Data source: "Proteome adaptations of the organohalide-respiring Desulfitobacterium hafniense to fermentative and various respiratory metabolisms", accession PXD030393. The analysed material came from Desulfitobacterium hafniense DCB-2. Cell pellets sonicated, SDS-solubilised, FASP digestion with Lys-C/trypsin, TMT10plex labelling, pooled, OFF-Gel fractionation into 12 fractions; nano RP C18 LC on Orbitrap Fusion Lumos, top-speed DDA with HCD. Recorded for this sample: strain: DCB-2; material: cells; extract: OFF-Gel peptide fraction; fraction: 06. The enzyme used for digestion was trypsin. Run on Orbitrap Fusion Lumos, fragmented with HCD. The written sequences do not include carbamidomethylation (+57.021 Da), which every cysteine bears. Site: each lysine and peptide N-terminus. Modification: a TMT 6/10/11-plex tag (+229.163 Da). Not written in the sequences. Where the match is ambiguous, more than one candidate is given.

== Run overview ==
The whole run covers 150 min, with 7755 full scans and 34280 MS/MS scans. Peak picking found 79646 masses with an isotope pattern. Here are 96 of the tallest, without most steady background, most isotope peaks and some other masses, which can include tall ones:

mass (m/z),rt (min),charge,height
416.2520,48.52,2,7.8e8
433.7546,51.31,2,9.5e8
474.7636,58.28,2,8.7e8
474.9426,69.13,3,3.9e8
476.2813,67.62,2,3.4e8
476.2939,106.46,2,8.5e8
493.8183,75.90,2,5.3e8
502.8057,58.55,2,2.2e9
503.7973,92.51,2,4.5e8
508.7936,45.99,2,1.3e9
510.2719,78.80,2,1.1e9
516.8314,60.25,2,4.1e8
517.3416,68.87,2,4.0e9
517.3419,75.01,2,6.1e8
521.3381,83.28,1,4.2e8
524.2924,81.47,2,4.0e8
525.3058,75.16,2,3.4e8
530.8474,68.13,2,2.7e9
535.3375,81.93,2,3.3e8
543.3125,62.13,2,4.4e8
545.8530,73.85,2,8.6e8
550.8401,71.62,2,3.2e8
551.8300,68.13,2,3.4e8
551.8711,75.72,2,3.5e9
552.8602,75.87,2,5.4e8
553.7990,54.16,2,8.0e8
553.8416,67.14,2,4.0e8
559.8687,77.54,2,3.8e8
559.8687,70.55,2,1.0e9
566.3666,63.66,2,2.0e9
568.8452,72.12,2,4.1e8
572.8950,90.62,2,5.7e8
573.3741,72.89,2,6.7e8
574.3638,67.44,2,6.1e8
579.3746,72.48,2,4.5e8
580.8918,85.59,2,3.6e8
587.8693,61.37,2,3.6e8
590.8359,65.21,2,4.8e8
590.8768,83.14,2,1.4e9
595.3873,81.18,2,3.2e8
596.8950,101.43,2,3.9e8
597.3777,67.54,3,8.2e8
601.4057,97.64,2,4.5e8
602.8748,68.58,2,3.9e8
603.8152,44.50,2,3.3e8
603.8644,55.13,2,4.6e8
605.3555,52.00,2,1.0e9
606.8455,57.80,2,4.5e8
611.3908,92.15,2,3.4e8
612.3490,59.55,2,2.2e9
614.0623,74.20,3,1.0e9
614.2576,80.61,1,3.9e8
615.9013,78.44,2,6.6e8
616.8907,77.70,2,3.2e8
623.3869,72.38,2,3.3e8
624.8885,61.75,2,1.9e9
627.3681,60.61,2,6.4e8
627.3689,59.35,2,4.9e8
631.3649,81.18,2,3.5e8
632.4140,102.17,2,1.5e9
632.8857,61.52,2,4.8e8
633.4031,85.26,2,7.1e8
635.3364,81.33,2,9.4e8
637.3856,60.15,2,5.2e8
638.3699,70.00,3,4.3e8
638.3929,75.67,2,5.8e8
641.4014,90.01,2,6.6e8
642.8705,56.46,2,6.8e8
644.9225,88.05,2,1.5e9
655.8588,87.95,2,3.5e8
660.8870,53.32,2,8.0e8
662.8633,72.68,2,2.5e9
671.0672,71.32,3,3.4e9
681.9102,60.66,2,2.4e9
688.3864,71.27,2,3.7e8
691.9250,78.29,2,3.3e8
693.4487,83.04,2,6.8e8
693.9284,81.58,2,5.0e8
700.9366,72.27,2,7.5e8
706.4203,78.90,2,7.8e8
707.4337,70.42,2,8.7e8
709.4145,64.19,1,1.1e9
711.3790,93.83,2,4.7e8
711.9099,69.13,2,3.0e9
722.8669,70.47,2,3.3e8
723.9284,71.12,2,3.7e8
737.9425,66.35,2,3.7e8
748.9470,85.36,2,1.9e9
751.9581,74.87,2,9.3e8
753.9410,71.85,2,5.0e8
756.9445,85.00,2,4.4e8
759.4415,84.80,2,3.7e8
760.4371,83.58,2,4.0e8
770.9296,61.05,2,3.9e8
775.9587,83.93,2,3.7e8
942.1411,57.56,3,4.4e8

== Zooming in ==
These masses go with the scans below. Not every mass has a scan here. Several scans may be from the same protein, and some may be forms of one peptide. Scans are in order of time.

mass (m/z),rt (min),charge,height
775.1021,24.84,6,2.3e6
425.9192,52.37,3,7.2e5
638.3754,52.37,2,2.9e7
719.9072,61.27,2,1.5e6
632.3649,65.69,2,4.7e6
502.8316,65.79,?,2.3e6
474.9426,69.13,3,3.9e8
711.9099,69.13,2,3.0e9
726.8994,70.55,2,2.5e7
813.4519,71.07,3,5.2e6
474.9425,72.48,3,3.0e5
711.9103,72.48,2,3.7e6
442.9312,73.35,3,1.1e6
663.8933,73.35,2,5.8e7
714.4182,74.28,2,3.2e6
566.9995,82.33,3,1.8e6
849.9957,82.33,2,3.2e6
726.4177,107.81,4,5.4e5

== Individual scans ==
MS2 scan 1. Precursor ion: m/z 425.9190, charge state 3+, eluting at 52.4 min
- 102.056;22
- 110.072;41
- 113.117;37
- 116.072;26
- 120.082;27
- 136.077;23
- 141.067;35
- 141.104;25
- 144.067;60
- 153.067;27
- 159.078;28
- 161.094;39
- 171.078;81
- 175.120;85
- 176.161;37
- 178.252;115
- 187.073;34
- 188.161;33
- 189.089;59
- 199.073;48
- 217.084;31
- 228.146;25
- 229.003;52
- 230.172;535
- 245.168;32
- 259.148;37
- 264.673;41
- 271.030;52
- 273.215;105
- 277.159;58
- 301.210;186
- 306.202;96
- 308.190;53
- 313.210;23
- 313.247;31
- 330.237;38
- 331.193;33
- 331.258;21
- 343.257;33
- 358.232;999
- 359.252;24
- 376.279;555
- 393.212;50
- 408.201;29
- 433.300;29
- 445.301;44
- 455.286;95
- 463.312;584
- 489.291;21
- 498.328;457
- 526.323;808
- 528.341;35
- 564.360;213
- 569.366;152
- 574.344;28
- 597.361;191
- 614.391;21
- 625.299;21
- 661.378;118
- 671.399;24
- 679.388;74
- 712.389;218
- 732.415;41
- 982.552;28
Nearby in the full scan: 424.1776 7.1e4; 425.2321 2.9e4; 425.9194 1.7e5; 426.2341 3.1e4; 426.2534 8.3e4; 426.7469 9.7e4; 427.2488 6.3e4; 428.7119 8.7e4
Candidate: AGPAADTSK
Estimated probability: 0.99
Also possible: -
Source protein: Putative cell wall binding repeat 2-containing protein (Dhaf_4483, B8FWI6)
Assigned peaks:
- 102.056;22 <?>
- 110.072;41 <?>
- 113.117;37 <?>
- 116.072;26 <?>
- 120.082;27 <?>
- 136.077;23 <?>
- 141.067;35 <?>
- 141.104;25 <?>
- 144.067;60 <?>
- 153.067;27 <?>
- 159.078;28 <AD-CO internal>
- 161.094;39 <TS-CO internal>
- 171.078;81 <TS-H2O internal>
- 175.120;85 <?>
- 176.161;37 <?>
- 178.252;115 <?>
- 187.073;34 <AD internal>
- 188.161;33 <?>
- 189.089;59 <TS internal>
- 199.073;48 <DT-H2O internal>
- 217.084;31 <DT internal>
- 228.146;25 <?>
- 229.003;52 <?>
- 230.172;535 <whole tag>
- 245.168;32 <?>
- 259.148;37 <?>
- 264.673;41 <?>
- 271.030;52 <?>
- 273.215;105 <a(1)>
- 277.159;58 <?>
- 301.210;186 <b(1)>
- 306.202;96 <?>
- 308.190;53 <?>
- 313.210;23 <?>
- 313.247;31 <?>
- 330.237;38 <a(2)>
- 331.193;33 <y(4)-H2O^2>
- 331.258;21 <?>
- 343.257;33 <?>
- 358.232;999 <b(2)>
- 359.252;24 <y(1)-NH3>
- 376.279;555 <y(1)>
- 393.212;50 <?>
- 408.201;29 <?>
- 433.300;29 <?>
- 445.301;44 <y(2)-H2O>
- 455.286;95 <b(3)>
- 463.312;584 <y(2)>
- 489.291;21 <?>
- 498.328;457 <a(4)>
- 526.323;808 <b(4)>
- 528.341;35 <?>
- 564.360;213 <y(3)>
- 569.366;152 <a(5)>
- 574.344;28 <?>
- 597.361;191 <b(5)>
- 614.391;21 <?>
- 625.299;21 <?>
- 661.378;118 <y(4)-H2O>
- 671.399;24 <?>
- 679.388;74 <y(4)>
- 712.389;218 <b(6)>
- 732.415;41 <y(5)-H2O>
- 982.552;28 <?>

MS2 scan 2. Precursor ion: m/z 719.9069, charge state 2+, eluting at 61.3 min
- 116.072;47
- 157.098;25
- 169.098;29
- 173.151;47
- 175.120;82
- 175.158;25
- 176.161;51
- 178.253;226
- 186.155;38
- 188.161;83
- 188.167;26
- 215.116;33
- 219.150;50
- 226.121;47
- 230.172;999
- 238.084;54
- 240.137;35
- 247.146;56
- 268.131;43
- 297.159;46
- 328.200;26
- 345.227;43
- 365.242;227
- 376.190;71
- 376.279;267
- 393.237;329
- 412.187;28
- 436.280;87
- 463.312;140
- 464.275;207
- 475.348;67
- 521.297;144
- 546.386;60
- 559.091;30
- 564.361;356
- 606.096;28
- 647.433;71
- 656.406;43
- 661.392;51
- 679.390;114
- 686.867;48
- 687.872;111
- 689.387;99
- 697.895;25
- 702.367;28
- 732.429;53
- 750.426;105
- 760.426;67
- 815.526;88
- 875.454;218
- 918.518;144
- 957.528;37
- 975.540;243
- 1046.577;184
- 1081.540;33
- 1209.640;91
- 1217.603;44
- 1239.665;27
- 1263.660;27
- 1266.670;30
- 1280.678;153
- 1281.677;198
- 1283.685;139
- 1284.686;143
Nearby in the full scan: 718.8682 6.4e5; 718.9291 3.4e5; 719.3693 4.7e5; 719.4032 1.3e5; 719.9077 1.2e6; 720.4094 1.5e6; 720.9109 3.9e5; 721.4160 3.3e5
Candidate: no reliable match

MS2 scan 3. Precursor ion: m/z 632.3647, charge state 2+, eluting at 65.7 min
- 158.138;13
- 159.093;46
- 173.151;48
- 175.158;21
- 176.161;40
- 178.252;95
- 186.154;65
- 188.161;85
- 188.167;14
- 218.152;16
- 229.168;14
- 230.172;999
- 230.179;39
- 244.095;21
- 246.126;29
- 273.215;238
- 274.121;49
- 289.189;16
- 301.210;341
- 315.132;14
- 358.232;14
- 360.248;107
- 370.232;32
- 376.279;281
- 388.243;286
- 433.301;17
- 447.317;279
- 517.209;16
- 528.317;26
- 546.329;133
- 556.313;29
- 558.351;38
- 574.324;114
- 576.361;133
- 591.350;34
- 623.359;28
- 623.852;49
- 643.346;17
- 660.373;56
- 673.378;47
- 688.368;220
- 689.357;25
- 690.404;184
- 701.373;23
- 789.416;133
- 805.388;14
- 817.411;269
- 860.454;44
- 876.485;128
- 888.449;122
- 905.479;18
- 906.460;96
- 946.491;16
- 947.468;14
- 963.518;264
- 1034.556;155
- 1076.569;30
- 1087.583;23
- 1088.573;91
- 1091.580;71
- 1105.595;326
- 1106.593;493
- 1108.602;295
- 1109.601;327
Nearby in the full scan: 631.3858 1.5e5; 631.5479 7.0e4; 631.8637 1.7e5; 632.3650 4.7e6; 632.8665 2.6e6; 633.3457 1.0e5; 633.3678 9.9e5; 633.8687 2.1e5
Candidate: ASWNEAK
Estimated probability: 0.99
Also possible: -
Source protein: Putative cell wall binding repeat 2-containing protein (Dhaf_4483, B8FWI6)
Assigned peaks:
- 158.138;13 <?>
- 159.093;46 <Imm-W>
- 173.151;48 <?>
- 175.158;21 <?>
- 176.161;40 <?>
- 178.252;95 <?>
- 186.154;65 <?>
- 188.161;85 <?>
- 188.167;14 <?>
- 218.152;16 <?>
- 229.168;14 <?>
- 230.172;999 <whole tag>
- 230.179;39 <?>
- 244.095;21 <NE internal>
- 246.126;29 <SW-CO internal>
- 273.215;238 <a(1)>
- 274.121;49 <SW internal>
- 289.189;16 <?>
- 301.210;341 <b(1)>
- 315.132;14 <NEA internal>
- 358.232;14 <?>
- 360.248;107 <a(2)>
- 370.232;32 <b(2)-H2O>
- 376.279;281 <y(1)>
- 388.243;286 <b(2)>
- 433.301;17 <?>
- 447.317;279 <y(2)>
- 517.209;16 <SWNE internal>
- 528.317;26 <?>
- 546.329;133 <a(3)>
- 556.313;29 <b(3)-H2O>
- 558.351;38 <y(3)-H2O>
- 574.324;114 <b(3)>
- 576.361;133 <y(3)>
- 591.350;34 <?>
- 623.359;28 <p-H2O^2>
- 623.852;49 <p-NH3^2>
- 643.346;17 <?>
- 660.373;56 <a(4)>
- 673.378;47 <y(4)-NH3>
- 688.368;220 <b(4)>
- 689.357;25 <?>
- 690.404;184 <y(4)>
- 701.373;23 <?>
- 789.416;133 <a(5)>
- 805.388;14 <?>
- 817.411;269 <b(5)>
- 860.454;44 <a(6)>
- 876.485;128 <y(5)>
- 888.449;122 <b(6)>
- 905.479;18 <?>
- 906.460;96 <?>
- 946.491;16 <y(6)-NH3>
- 947.468;14 <?>
- 963.518;264 <y(6)>
- 1034.556;155 <?>
- 1076.569;30 <?>
- 1087.583;23 <?>
- 1088.573;91 <?>
- 1091.580;71 <?>
- 1105.595;326 <?>
- 1106.593;493 <?>
- 1108.602;295 <?>
- 1109.601;327 <?>

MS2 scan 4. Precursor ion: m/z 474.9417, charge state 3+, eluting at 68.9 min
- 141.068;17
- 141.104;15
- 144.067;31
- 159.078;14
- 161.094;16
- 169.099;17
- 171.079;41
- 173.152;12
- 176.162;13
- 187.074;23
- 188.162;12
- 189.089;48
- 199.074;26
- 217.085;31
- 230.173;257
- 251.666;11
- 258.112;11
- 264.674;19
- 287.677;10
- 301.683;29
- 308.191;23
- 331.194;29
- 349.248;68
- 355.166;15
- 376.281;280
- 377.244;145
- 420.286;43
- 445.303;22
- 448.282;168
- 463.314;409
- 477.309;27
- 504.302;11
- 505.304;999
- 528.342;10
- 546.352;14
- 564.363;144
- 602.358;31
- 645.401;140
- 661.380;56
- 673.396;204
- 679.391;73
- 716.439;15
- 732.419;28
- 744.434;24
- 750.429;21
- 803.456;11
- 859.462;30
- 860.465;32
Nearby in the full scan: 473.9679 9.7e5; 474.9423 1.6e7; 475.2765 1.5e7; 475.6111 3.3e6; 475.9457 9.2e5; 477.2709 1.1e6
Relative to scan 1, the neutral mass is about 147.07 Da heavier. The peaks in common include scan 1's y(1), y(2), y(3) and y(4). Shifted by that mass: that scan's b(1) to 448.282 (b(2) here), b(2) to 505.304 (b(3) here), b(3) to 602.358 (b(4) here), b(4) to 673.396 (b(5) here), b(5) to 744.434 (b(6) here).
Candidate: FAGPAADTSK
Estimated probability: 0.99
Also possible: -
Source protein: Putative cell wall binding repeat 2-containing protein (Dhaf_4483, B8FWI6)
Assigned peaks:
- 141.068;17 <?>
- 141.104;15 <PA-CO internal>
- 144.067;31 <?>
- 159.078;14 <AD-CO internal>
- 161.094;16 <TS-CO internal>
- 169.099;17 <PA internal>
- 171.079;41 <TS-H2O internal>
- 173.152;12 <?>
- 176.162;13 <?>
- 187.074;23 <AD internal>
- 188.162;12 <?>
- 189.089;48 <TS internal>
- 199.074;26 <DT-H2O internal>
- 217.085;31 <DT internal>
- 230.173;257 <whole tag>
- 251.666;11 <?>
- 258.112;11 <AAD internal>
- 264.674;19 <?>
- 287.677;10 <?>
- 301.683;29 <?>
- 308.191;23 <?>
- 331.194;29 <y(4)-H2O^2>
- 349.248;68 <a(1)>
- 355.166;15 <PAAD internal>
- 376.281;280 <y(1)>
- 377.244;145 <b(1)>
- 420.286;43 <a(2)>
- 445.303;22 <y(2)-H2O>
- 448.282;168 <b(2)>
- 463.314;409 <y(2)>
- 477.309;27 <a(3)>
- 504.302;11 <?>
- 505.304;999 <b(3)>
- 528.342;10 <?>
- 546.352;14 <y(3)-H2O>
- 564.363;144 <y(3)>
- 602.358;31 <b(4)>
- 645.401;140 <a(5)>
- 661.380;56 <y(4)-H2O>
- 673.396;204 <b(5)>
- 679.391;73 <y(4)>
- 716.439;15 <a(6)>
- 732.419;28 <y(5)-H2O>
- 744.434;24 <b(6)>
- 750.429;21 <y(5)>
- 803.456;11 <y(6)-H2O>
- 859.462;30 <b(7)>
- 860.465;32 <b(7) iso1>

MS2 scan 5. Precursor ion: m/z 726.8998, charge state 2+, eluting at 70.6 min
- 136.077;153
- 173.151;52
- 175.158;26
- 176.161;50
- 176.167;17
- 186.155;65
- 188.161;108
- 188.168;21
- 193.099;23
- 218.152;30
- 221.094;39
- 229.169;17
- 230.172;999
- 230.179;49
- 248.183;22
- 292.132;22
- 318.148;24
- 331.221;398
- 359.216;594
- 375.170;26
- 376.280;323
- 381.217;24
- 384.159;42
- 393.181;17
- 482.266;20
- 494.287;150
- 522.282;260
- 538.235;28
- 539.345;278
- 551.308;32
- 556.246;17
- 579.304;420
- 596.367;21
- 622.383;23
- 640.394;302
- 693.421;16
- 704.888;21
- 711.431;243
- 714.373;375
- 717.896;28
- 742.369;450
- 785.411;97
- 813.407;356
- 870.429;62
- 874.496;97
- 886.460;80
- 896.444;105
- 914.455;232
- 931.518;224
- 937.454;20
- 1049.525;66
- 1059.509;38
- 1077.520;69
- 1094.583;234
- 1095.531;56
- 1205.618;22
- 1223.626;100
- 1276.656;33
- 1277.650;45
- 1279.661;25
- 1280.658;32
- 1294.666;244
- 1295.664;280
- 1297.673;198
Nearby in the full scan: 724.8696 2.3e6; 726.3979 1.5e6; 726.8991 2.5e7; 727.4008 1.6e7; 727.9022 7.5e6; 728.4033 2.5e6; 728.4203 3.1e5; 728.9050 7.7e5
Candidate: Q(deam)YGYATYK
Estimated probability: 0.99
Also possible: -
Source protein: Putative cell wall binding repeat 2-containing protein (Dhaf_4483, B8FWI6)
Assigned peaks:
- 136.077;153 <Imm-Y>
- 173.151;52 <?>
- 175.158;26 <?>
- 176.161;50 <?>
- 176.167;17 <?>
- 186.155;65 <?>
- 188.161;108 <?>
- 188.168;21 <?>
- 193.099;23 <YG-CO internal>
- 218.152;30 <?>
- 221.094;39 <YG internal>
- 229.169;17 <?>
- 230.172;999 <whole tag>
- 230.179;49 <?>
- 248.183;22 <?>
- 292.132;22 <GYA internal>
- 318.148;24 <?>
- 331.221;398 <a(1)>
- 359.216;594 <b(1)>
- 375.170;26 <?>
- 376.280;323 <y(1)>
- 381.217;24 <?>
- 384.159;42 <YGY internal>
- 393.181;17 <GYAT internal>
- 482.266;20 <?>
- 494.287;150 <a(2)>
- 522.282;260 <b(2)>
- 538.235;28 <?>
- 539.345;278 <y(2)>
- 551.308;32 <a(3)>
- 556.246;17 <?>
- 579.304;420 <b(3)>
- 596.367;21 <?>
- 622.383;23 <y(3)-H2O>
- 640.394;302 <y(3)>
- 693.421;16 <y(4)-H2O>
- 704.888;21 <?>
- 711.431;243 <y(4)>
- 714.373;375 <a(4)>
- 717.896;28 <p-H2O^2>
- 742.369;450 <b(4)>
- 785.411;97 <a(5)>
- 813.407;356 <b(5)>
- 870.429;62 <?>
- 874.496;97 <y(5)>
- 886.460;80 <a(6)>
- 896.444;105 <b(6)-H2O>
- 914.455;232 <b(6)>
- 931.518;224 <y(6)>
- 937.454;20 <?>
- 1049.525;66 <a(7)>
- 1059.509;38 <b(7)-H2O>
- 1077.520;69 <b(7)>
- 1094.583;234 <y(7)>
- 1095.531;56 <?>
- 1205.618;22 <?>
- 1223.626;100 <?>
- 1276.656;33 <?>
- 1277.650;45 <?>
- 1279.661;25 <?>
- 1280.658;32 <?>
- 1294.666;244 <?>
- 1295.664;280 <?>
- 1297.673;198 <?>

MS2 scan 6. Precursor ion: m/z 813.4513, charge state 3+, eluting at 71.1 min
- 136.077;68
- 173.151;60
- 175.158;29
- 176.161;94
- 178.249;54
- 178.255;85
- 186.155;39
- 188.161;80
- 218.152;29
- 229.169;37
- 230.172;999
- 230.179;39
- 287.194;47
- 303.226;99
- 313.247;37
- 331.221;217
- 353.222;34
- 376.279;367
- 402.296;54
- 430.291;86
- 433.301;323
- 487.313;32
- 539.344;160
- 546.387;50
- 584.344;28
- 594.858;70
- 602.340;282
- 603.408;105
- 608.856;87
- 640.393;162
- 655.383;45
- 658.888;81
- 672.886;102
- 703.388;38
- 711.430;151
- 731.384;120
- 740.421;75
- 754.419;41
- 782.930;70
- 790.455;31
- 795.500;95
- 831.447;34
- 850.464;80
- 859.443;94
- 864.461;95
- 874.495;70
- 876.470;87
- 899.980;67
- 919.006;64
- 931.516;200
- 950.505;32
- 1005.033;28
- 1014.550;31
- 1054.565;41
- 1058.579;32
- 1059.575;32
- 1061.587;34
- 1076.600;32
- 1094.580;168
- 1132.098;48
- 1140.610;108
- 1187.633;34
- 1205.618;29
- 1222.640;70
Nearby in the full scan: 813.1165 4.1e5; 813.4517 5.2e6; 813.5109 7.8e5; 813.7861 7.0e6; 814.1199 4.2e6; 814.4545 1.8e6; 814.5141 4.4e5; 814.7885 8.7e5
Relative to scan 5, this peptide measures about 985.55 Da heavier. Shared peaks include that scan's y(1), y(2), y(3), y(4), y(5), y(6) and y(7).
Candidate: TVGDEQKQYGYATYK
Estimated probability: 0.99
Also possible: -
Source protein: Putative cell wall binding repeat 2-containing protein (Dhaf_4483, B8FWI6)
Assigned peaks:
- 136.077;68 <Imm-Y>
- 173.151;60 <?>
- 175.158;29 <?>
- 176.161;94 <?>
- 178.249;54 <?>
- 178.255;85 <?>
- 186.155;39 <?>
- 188.161;80 <?>
- 218.152;29 <?>
- 229.169;37 <?>
- 230.172;999 <whole tag>
- 230.179;39 <?>
- 287.194;47 <?>
- 303.226;99 <a(1)>
- 313.247;37 <?>
- 331.221;217 <b(1)>
- 353.222;34 <?>
- 376.279;367 <y(1)>
- 402.296;54 <a(2)>
- 430.291;86 <b(2)>
- 433.301;323 <?>
- 487.313;32 <b(3)>
- 539.344;160 <y(2)>
- 546.387;50 <?>
- 584.344;28 <?>
- 594.858;70 <?>
- 602.340;282 <b(4)>
- 603.408;105 <?>
- 608.856;87 <b(7)^2>
- 640.393;162 <y(3)>
- 655.383;45 <?>
- 658.888;81 <?>
- 672.886;102 <b(8)^2>
- 703.388;38 <a(5)>
- 711.430;151 <y(4)>
- 731.384;120 <b(5)>
- 740.421;75 <?>
- 754.419;41 <b(9)^2>
- 782.930;70 <b(10)^2>
- 790.455;31 <y(9)^2>
- 795.500;95 <?>
- 831.447;34 <a(6)>
- 850.464;80 <?>
- 859.443;94 <b(6)>
- 864.461;95 <b(11)^2>
- 874.495;70 <y(5)>
- 876.470;87 <?>
- 899.980;67 <b(12)^2>
- 919.006;64 <y(11)^2>
- 931.516;200 <y(6)>
- 950.505;32 <b(13)^2>
- 1005.033;28 <y(13)^2>
- 1014.550;31 <?>
- 1054.565;41 <y(14)^2>
- 1058.579;32 <?>
- 1059.575;32 <?>
- 1061.587;34 <?>
- 1076.600;32 <?>
- 1094.580;168 <y(7)>
- 1132.098;48 <?>
- 1140.610;108 <?>
- 1187.633;34 <?>
- 1205.618;29 <y(8)-NH3>
- 1222.640;70 <y(8)>

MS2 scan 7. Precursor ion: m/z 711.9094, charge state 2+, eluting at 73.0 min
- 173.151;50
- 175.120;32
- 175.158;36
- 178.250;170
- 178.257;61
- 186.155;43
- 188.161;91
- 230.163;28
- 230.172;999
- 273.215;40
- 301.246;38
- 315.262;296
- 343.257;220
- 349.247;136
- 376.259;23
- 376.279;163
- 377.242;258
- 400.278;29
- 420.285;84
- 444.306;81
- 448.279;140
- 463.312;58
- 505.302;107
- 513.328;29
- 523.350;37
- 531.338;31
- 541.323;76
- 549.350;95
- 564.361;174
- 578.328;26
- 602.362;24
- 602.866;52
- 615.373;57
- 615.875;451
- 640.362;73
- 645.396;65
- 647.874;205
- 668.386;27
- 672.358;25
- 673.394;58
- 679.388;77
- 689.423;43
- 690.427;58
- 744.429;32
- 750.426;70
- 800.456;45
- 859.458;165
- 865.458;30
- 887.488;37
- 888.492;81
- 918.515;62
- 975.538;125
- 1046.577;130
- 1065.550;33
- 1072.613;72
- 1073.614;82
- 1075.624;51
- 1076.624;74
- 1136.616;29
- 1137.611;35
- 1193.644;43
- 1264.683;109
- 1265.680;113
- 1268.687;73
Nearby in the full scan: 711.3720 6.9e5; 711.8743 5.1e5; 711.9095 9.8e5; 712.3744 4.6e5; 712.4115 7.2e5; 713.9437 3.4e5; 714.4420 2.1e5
Same neutral mass as scan 4, at another charge, but 4 min later. Shared peaks include scan 4's b(5), b(6), b(7), y(1), y(2), y(3), y(4) and y(5).
Candidate: FAGPAADTSK
Estimated probability: 0.99
Also possible: -
Source protein: Putative cell wall binding repeat 2-containing protein (Dhaf_4483, B8FWI6)
Assigned peaks:
- 173.151;50 <?>
- 175.120;32 <?>
- 175.158;36 <?>
- 178.250;170 <?>
- 178.257;61 <?>
- 186.155;43 <?>
- 188.161;91 <?>
- 230.163;28 <?>
- 230.172;999 <whole tag>
- 273.215;40 <?>
- 301.246;38 <?>
- 315.262;296 <?>
- 343.257;220 <?>
- 349.247;136 <a(1)>
- 376.259;23 <?>
- 376.279;163 <y(1)>
- 377.242;258 <b(1)>
- 400.278;29 <?>
- 420.285;84 <a(2)>
- 444.306;81 <?>
- 448.279;140 <b(2)>
- 463.312;58 <y(2)>
- 505.302;107 <b(3)>
- 513.328;29 <?>
- 523.350;37 <?>
- 531.338;31 <?>
- 541.323;76 <?>
- 549.350;95 <?>
- 564.361;174 <y(3)>
- 578.328;26 <?>
- 602.362;24 <?>
- 602.866;52 <?>
- 615.373;57 <?>
- 615.875;451 <?>
- 640.362;73 <?>
- 645.396;65 <a(5)>
- 647.874;205 <?>
- 668.386;27 <?>
- 672.358;25 <?>
- 673.394;58 <b(5)>
- 679.388;77 <y(4)>
- 689.423;43 <?>
- 690.427;58 <?>
- 744.429;32 <b(6)>
- 750.426;70 <y(5)>
- 800.456;45 <?>
- 859.458;165 <b(7)>
- 865.458;30 <?>
- 887.488;37 <?>
- 888.492;81 <?>
- 918.515;62 <y(7)>
- 975.538;125 <y(8)>
- 1046.577;130 <y(9)>
- 1065.550;33 <?>
- 1072.613;72 <?>
- 1073.614;82 <?>
- 1075.624;51 <?>
- 1076.624;74 <?>
- 1136.616;29 <?>
- 1137.611;35 <?>
- 1193.644;43 <?>
- 1264.683;109 <?>
- 1265.680;113 <?>
- 1268.687;73 <?>

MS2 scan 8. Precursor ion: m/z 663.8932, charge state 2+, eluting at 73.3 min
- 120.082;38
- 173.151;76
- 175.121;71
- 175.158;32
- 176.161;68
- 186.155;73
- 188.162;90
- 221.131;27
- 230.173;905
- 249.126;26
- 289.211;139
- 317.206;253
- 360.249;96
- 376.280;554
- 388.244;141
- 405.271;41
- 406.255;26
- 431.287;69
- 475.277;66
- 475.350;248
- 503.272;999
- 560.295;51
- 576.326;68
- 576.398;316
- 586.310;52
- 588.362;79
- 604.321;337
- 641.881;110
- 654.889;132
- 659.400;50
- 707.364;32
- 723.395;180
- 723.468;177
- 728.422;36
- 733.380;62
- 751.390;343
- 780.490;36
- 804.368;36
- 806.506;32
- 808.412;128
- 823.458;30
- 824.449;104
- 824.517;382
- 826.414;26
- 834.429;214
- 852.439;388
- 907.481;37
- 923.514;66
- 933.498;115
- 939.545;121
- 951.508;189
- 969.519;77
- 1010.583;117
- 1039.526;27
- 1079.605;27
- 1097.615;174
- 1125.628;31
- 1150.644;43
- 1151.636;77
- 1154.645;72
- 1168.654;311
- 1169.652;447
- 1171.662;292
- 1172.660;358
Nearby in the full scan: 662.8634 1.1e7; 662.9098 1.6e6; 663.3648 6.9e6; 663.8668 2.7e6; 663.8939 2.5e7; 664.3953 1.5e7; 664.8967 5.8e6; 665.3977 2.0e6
Candidate: SADTFTVK
Estimated probability: 0.99
Also possible: -
Source protein: Putative cell wall binding repeat 2-containing protein (Dhaf_4483, B8FWI6)
Assigned peaks:
- 120.082;38 <Imm-F>
- 173.151;76 <?>
- 175.121;71 <?>
- 175.158;32 <?>
- 176.161;68 <?>
- 186.155;73 <?>
- 188.162;90 <?>
- 221.131;27 <TF-CO internal>
- 230.173;905 <whole tag>
- 249.126;26 <TF internal>
- 289.211;139 <a(1)>
- 317.206;253 <b(1)>
- 360.249;96 <a(2)>
- 376.280;554 <y(1)>
- 388.244;141 <b(2)>
- 405.271;41 <?>
- 406.255;26 <?>
- 431.287;69 <?>
- 475.277;66 <a(3)>
- 475.350;248 <y(2)>
- 503.272;999 <b(3)>
- 560.295;51 <?>
- 576.326;68 <a(4)>
- 576.398;316 <y(3)>
- 586.310;52 <b(4)-H2O>
- 588.362;79 <?>
- 604.321;337 <b(4)>
- 641.881;110 <?>
- 654.889;132 <p-H2O^2>
- 659.400;50 <?>
- 707.364;32 <?>
- 723.395;180 <a(5)>
- 723.468;177 <y(4)>
- 728.422;36 <?>
- 733.380;62 <b(5)-H2O>
- 751.390;343 <b(5)>
- 780.490;36 <?>
- 804.368;36 <?>
- 806.506;32 <y(5)-H2O>
- 808.412;128 <?>
- 823.458;30 <?>
- 824.449;104 <a(6)>
- 824.517;382 <y(5)>
- 826.414;26 <?>
- 834.429;214 <b(6)-H2O>
- 852.439;388 <b(6)>
- 907.481;37 <?>
- 923.514;66 <a(7)>
- 933.498;115 <b(7)-H2O>
- 939.545;121 <y(6)>
- 951.508;189 <b(7)>
- 969.519;77 <?>
- 1010.583;117 <y(7)>
- 1039.526;27 <?>
- 1079.605;27 <?>
- 1097.615;174 <?>
- 1125.628;31 <?>
- 1150.644;43 <?>
- 1151.636;77 <?>
- 1154.645;72 <?>
- 1168.654;311 <?>
- 1169.652;447 <?>
- 1171.662;292 <?>
- 1172.660;358 <?>

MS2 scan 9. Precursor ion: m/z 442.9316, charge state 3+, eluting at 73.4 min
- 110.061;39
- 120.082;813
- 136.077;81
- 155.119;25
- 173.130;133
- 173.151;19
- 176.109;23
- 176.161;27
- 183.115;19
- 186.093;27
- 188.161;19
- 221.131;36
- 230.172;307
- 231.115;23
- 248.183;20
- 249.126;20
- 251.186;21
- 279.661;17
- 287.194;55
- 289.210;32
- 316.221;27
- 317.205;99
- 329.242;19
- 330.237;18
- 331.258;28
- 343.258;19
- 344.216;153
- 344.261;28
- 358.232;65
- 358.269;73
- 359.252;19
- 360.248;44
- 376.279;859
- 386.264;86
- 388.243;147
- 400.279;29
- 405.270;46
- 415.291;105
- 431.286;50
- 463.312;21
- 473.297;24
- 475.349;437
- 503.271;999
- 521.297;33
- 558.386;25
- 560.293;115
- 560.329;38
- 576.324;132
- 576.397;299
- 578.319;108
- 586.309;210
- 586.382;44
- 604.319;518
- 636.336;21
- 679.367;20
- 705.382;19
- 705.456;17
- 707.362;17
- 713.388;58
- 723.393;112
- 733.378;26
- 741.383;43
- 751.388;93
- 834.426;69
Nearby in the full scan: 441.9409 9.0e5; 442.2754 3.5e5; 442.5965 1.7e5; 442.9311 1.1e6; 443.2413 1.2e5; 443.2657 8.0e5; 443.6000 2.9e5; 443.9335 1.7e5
Same neutral mass as scan 8, in a different charge state and at about the same time. Recurring here: scan 8's b(1), b(2), b(3), b(4), b(5), y(1), y(2) and y(3).
Candidate: SADTFTVK
Estimated probability: 0.99
Also possible: -
Source protein: Putative cell wall binding repeat 2-containing protein (Dhaf_4483, B8FWI6)
Assigned peaks:
- 110.061;39 <?>
- 120.082;813 <Imm-F>
- 136.077;81 <?>
- 155.119;25 <?>
- 173.130;133 <?>
- 173.151;19 <?>
- 176.109;23 <?>
- 176.161;27 <?>
- 183.115;19 <?>
- 186.093;27 <?>
- 188.161;19 <?>
- 221.131;36 <TF-CO internal>
- 230.172;307 <whole tag>
- 231.115;23 <TF-H2O internal>
- 248.183;20 <?>
- 249.126;20 <TF internal>
- 251.186;21 <?>
- 279.661;17 <?>
- 287.194;55 <?>
- 289.210;32 <a(1)>
- 316.221;27 <?>
- 317.205;99 <b(1)>
- 329.242;19 <?>
- 330.237;18 <?>
- 331.258;28 <?>
- 343.258;19 <?>
- 344.216;153 <?>
- 344.261;28 <?>
- 358.232;65 <?>
- 358.269;73 <y(1)-H2O>
- 359.252;19 <y(1)-NH3>
- 360.248;44 <a(2)>
- 376.279;859 <y(1)>
- 386.264;86 <?>
- 388.243;147 <b(2)>
- 400.279;29 <?>
- 405.270;46 <?>
- 415.291;105 <?>
- 431.286;50 <?>
- 463.312;21 <?>
- 473.297;24 <?>
- 475.349;437 <y(2)>
- 503.271;999 <b(3)>
- 521.297;33 <?>
- 558.386;25 <y(3)-H2O>
- 560.293;115 <?>
- 560.329;38 <?>
- 576.324;132 <a(4)>
- 576.397;299 <y(3)>
- 578.319;108 <?>
- 586.309;210 <b(4)-H2O>
- 586.382;44 <?>
- 604.319;518 <b(4)>
- 636.336;21 <?>
- 679.367;20 <?>
- 705.382;19 <?>
- 705.456;17 <y(4)-H2O>
- 707.362;17 <?>
- 713.388;58 <?>
- 723.393;112 <a(5)>
- 733.378;26 <b(5)-H2O>
- 741.383;43 <?>
- 751.388;93 <b(5)>
- 834.426;69 <b(6)-H2O>

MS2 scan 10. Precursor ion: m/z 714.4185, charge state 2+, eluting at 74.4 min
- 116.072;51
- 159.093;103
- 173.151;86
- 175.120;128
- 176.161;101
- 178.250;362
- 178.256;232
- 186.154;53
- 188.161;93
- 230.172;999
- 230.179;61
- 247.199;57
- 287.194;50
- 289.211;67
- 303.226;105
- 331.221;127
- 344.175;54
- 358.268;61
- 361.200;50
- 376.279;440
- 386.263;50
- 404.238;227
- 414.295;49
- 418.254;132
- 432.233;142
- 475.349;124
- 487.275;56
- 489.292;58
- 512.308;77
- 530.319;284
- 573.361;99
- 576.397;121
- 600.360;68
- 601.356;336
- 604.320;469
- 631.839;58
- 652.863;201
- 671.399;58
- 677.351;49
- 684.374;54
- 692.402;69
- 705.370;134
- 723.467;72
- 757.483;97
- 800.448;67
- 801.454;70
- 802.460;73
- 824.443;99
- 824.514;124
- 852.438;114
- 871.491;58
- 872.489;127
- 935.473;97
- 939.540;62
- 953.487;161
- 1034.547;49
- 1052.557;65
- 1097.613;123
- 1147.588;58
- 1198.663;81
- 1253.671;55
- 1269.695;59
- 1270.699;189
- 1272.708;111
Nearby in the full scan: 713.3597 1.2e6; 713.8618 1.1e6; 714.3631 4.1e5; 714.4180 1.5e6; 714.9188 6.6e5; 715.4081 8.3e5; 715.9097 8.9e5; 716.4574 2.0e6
Relative to scan 9, this peptide measures about 101.05 Da heavier. Shared peaks include that scan's y(1), y(2) and y(3). Shifted by that mass: that scan's b(1) to 418.254 (b(2) here), b(2) to 489.292 (b(3) here), b(3) to 604.320 (b(4) here), b(4) to 705.370 (b(5) here), b(5) to 852.438 (b(6) here).
Candidate: TSADTFTVK
Estimated probability: 0.99
Also possible: -
Source protein: Putative cell wall binding repeat 2-containing protein (Dhaf_4483, B8FWI6)
Assigned peaks:
- 116.072;51 <?>
- 159.093;103 <?>
- 173.151;86 <?>
- 175.120;128 <?>
- 176.161;101 <?>
- 178.250;362 <?>
- 178.256;232 <?>
- 186.154;53 <?>
- 188.161;93 <?>
- 230.172;999 <whole tag>
- 230.179;61 <?>
- 247.199;57 <?>
- 287.194;50 <?>
- 289.211;67 <?>
- 303.226;105 <a(1)>
- 331.221;127 <b(1)>
- 344.175;54 <?>
- 358.268;61 <y(1)-H2O>
- 361.200;50 <?>
- 376.279;440 <y(1)>
- 386.263;50 <?>
- 404.238;227 <?>
- 414.295;49 <?>
- 418.254;132 <b(2)>
- 432.233;142 <?>
- 475.349;124 <y(2)>
- 487.275;56 <?>
- 489.292;58 <b(3)>
- 512.308;77 <?>
- 530.319;284 <?>
- 573.361;99 <?>
- 576.397;121 <y(3)>
- 600.360;68 <?>
- 601.356;336 <?>
- 604.320;469 <b(4)>
- 631.839;58 <?>
- 652.863;201 <?>
- 671.399;58 <?>
- 677.351;49 <?>
- 684.374;54 <?>
- 692.402;69 <?>
- 705.370;134 <b(5)>
- 723.467;72 <y(4)>
- 757.483;97 <?>
- 800.448;67 <?>
- 801.454;70 <?>
- 802.460;73 <?>
- 824.443;99 <a(6)>
- 824.514;124 <y(5)>
- 852.438;114 <b(6)>
- 871.491;58 <?>
- 872.489;127 <?>
- 935.473;97 <b(7)-H2O>
- 939.540;62 <y(6)>
- 953.487;161 <b(7)>
- 1034.547;49 <b(8)-H2O>
- 1052.557;65 <b(8)>
- 1097.613;123 <y(8)>
- 1147.588;58 <?>
- 1198.663;81 <?>
- 1253.671;55 <?>
- 1269.695;59 <?>
- 1270.699;189 <?>
- 1272.708;111 <?>

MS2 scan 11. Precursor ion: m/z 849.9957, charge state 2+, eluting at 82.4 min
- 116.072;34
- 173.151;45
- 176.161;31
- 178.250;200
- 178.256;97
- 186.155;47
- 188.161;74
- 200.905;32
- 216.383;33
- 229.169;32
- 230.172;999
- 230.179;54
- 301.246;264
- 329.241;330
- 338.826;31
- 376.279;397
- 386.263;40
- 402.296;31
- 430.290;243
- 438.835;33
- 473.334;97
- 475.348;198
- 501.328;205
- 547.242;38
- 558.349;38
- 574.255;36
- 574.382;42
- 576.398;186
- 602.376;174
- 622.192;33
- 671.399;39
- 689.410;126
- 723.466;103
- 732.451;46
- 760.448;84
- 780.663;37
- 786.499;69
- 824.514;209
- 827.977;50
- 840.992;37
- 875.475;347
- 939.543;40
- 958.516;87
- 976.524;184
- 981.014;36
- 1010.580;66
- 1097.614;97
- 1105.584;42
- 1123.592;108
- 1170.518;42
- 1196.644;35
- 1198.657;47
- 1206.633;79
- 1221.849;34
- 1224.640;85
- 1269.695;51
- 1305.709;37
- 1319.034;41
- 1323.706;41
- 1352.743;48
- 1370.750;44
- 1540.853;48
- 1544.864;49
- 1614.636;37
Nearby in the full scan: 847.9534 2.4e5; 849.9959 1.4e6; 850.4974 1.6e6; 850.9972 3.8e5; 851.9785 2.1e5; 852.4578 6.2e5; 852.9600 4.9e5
Relative to scan 10, the neutral mass is about 271.15 Da heavier. Shared peaks include that scan's y(1), y(2), y(3), y(4), y(5), y(6) and y(8). Shifted by that mass: that scan's b(1) to 602.376 (b(4) here), b(2) to 689.410 (b(5) here), b(3) to 760.448 (b(6) here), b(4) to 875.475 (b(7) here), b(5) to 976.524 (b(8) here).
Candidate: VTATSADTFTVK
Estimated probability: 0.99
Also possible: -
Source protein: Putative cell wall binding repeat 2-containing protein (Dhaf_4483, B8FWI6)
Assigned peaks:
- 116.072;34 <?>
- 173.151;45 <?>
- 176.161;31 <?>
- 178.250;200 <?>
- 178.256;97 <?>
- 186.155;47 <?>
- 188.161;74 <?>
- 200.905;32 <?>
- 216.383;33 <?>
- 229.169;32 <?>
- 230.172;999 <whole tag>
- 230.179;54 <?>
- 301.246;264 <a(1)>
- 329.241;330 <b(1)>
- 338.826;31 <?>
- 376.279;397 <y(1)>
- 386.263;40 <?>
- 402.296;31 <a(2)>
- 430.290;243 <b(2)>
- 438.835;33 <?>
- 473.334;97 <a(3)>
- 475.348;198 <y(2)>
- 501.328;205 <b(3)>
- 547.242;38 <?>
- 558.349;38 <?>
- 574.255;36 <?>
- 574.382;42 <a(4)>
- 576.398;186 <y(3)>
- 602.376;174 <b(4)>
- 622.192;33 <?>
- 671.399;39 <b(5)-H2O>
- 689.410;126 <b(5)>
- 723.466;103 <y(4)>
- 732.451;46 <a(6)>
- 760.448;84 <b(6)>
- 780.663;37 <?>
- 786.499;69 <?>
- 824.514;209 <y(5)>
- 827.977;50 <?>
- 840.992;37 <p-H2O^2>
- 875.475;347 <b(7)>
- 939.543;40 <y(6)>
- 958.516;87 <b(8)-H2O>
- 976.524;184 <b(8)>
- 981.014;36 <?>
- 1010.580;66 <y(7)>
- 1097.614;97 <y(8)>
- 1105.584;42 <b(9)-H2O>
- 1123.592;108 <b(9)>
- 1170.518;42 <?>
- 1196.644;35 <a(10)>
- 1198.657;47 <y(9)>
- 1206.633;79 <b(10)-H2O>
- 1221.849;34 <?>
- 1224.640;85 <b(10)>
- 1269.695;51 <y(10)>
- 1305.709;37 <b(11)-H2O>
- 1319.034;41 <?>
- 1323.706;41 <b(11)>
- 1352.743;48 <y(11)-H2O>
- 1370.750;44 <y(11)>
- 1540.853;48 <?>
- 1544.864;49 <?>
- 1614.636;37 <?>

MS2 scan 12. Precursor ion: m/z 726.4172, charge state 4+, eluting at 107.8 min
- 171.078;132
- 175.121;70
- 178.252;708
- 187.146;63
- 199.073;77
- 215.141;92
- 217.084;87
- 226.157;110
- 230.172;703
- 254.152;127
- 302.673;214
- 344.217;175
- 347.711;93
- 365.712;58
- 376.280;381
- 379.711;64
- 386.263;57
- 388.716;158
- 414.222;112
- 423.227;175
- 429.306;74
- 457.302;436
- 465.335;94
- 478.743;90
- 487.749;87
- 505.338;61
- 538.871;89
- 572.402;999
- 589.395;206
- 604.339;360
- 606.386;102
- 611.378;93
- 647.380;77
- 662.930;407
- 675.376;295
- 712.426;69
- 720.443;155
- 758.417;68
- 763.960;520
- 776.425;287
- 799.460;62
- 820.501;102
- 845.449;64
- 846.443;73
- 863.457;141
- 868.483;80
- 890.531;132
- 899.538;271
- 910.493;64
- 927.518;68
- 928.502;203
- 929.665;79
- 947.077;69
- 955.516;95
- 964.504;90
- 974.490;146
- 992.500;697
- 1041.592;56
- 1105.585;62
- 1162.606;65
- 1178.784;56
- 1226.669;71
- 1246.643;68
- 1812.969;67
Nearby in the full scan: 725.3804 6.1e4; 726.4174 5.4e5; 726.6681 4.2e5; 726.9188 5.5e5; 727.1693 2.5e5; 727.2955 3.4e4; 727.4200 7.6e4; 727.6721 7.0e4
Candidate: NLM(ox)ATSQ(deam)IGTLSDFTFKPVK
Estimated probability: 0.99
Also possible: -
Source protein: Putative cell wall binding repeat 2-containing protein (Dhaf_4483, B8FWI6)
Assigned peaks:
- 171.078;132 <?>
- 175.121;70 <?>
- 178.252;708 <?>
- 187.146;63 <TL-CO internal>
- 199.073;77 <SQ(deam)-H2O internal>
- 215.141;92 <TL internal>
- 217.084;87 <SQ(deam) internal>
- 226.157;110 <?>
- 230.172;703 <whole tag>
- 254.152;127 <?>
- 302.673;214 <?>
- 344.217;175 <b(1)>
- 347.711;93 <?>
- 365.712;58 <?>
- 376.280;381 <y(1)>
- 379.711;64 <?>
- 386.263;57 <?>
- 388.716;158 <?>
- 414.222;112 <?>
- 423.227;175 <?>
- 429.306;74 <a(2)>
- 457.302;436 <b(2)>
- 465.335;94 <y(4)^2>
- 478.743;90 <?>
- 487.749;87 <?>
- 505.338;61 <FK internal>
- 538.871;89 <y(5)^2>
- 572.402;999 <y(3)>
- 589.395;206 <y(6)^2>
- 604.339;360 <b(3)>
- 606.386;102 <TFK internal>
- 611.378;93 <b(4)-CH4SO>
- 647.380;77 <a(4)>
- 662.930;407 <y(7)^2>
- 675.376;295 <b(4)>
- 712.426;69 <b(5)-CH4SO>
- 720.443;155 <y(8)^2>
- 758.417;68 <b(5)-H2O>
- 763.960;520 <y(9)^2>
- 776.425;287 <b(5)>
- 799.460;62 <b(6)-CH4SO>
- 820.501;102 <y(10)^2>
- 845.449;64 <b(6)-H2O>
- 846.443;73 <?>
- 863.457;141 <b(6)>
- 868.483;80 <?>
- 890.531;132 <y(12)-H2O^2>
- 899.538;271 <y(12)^2>
- 910.493;64 <?>
- 927.518;68 <?>
- 928.502;203 <b(7)-CH4SO>
- 929.665;79 <y(4)>
- 947.077;69 <y(13)-H2O^2>
- 955.516;95 <?>
- 964.504;90 <a(7)>
- 974.490;146 <b(7)-H2O>
- 992.500;697 <b(7)>
- 1041.592;56 <b(8)-CH4SO>
- 1105.585;62 <b(8)>
- 1162.606;65 <b(9)>
- 1178.784;56 <?>
- 1226.669;71 <?>
- 1246.643;68 <?>
- 1812.969;67 <?>

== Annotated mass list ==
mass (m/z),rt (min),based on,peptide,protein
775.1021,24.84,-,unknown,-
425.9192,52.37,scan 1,AGPAADTSK,Putative cell wall binding repeat 2-containing protein (B8FWI6)
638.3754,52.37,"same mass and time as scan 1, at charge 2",AGPAADTSK,Putative cell wall binding repeat 2-containing protein (B8FWI6)
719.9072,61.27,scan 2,unknown,-
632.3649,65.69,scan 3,ASWNEAK,Putative cell wall binding repeat 2-containing protein (B8FWI6)
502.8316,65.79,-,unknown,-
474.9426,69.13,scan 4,FAGPAADTSK,Putative cell wall binding repeat 2-containing protein (B8FWI6)
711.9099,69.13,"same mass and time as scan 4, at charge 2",FAGPAADTSK,Putative cell wall binding repeat 2-containing protein (B8FWI6)
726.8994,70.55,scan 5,Q(deam)YGYATYK,Putative cell wall binding repeat 2-containing protein (B8FWI6)
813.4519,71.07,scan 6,TVGDEQKQYGYATYK,Putative cell wall binding repeat 2-containing protein (B8FWI6)
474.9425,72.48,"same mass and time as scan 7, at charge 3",FAGPAADTSK,Putative cell wall binding repeat 2-containing protein (B8FWI6)
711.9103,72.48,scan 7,FAGPAADTSK,Putative cell wall binding repeat 2-containing protein (B8FWI6)
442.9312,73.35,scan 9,SADTFTVK,Putative cell wall binding repeat 2-containing protein (B8FWI6)
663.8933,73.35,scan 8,SADTFTVK,Putative cell wall binding repeat 2-containing protein (B8FWI6)
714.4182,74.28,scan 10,TSADTFTVK,Putative cell wall binding repeat 2-containing protein (B8FWI6)
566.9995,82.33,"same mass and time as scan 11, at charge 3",VTATSADTFTVK,Putative cell wall binding repeat 2-containing protein (B8FWI6)
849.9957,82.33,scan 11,VTATSADTFTVK,Putative cell wall binding repeat 2-containing protein (B8FWI6)
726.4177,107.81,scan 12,NLM(ox)ATSQ(deam)IGTLSDFTFKPVK,Putative cell wall binding repeat 2-containing protein (B8FWI6)

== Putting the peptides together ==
- Scans 1, 3, 4, 5, 6, 7, 8, 9, 10, 11 and 12: 9 peptides of Putative cell wall binding repeat 2-containing protein (Dhaf_4483, B8FWI6). These scans cover residues 315-336, 352-358, 413-427 and 494-513 of its 1135 residues.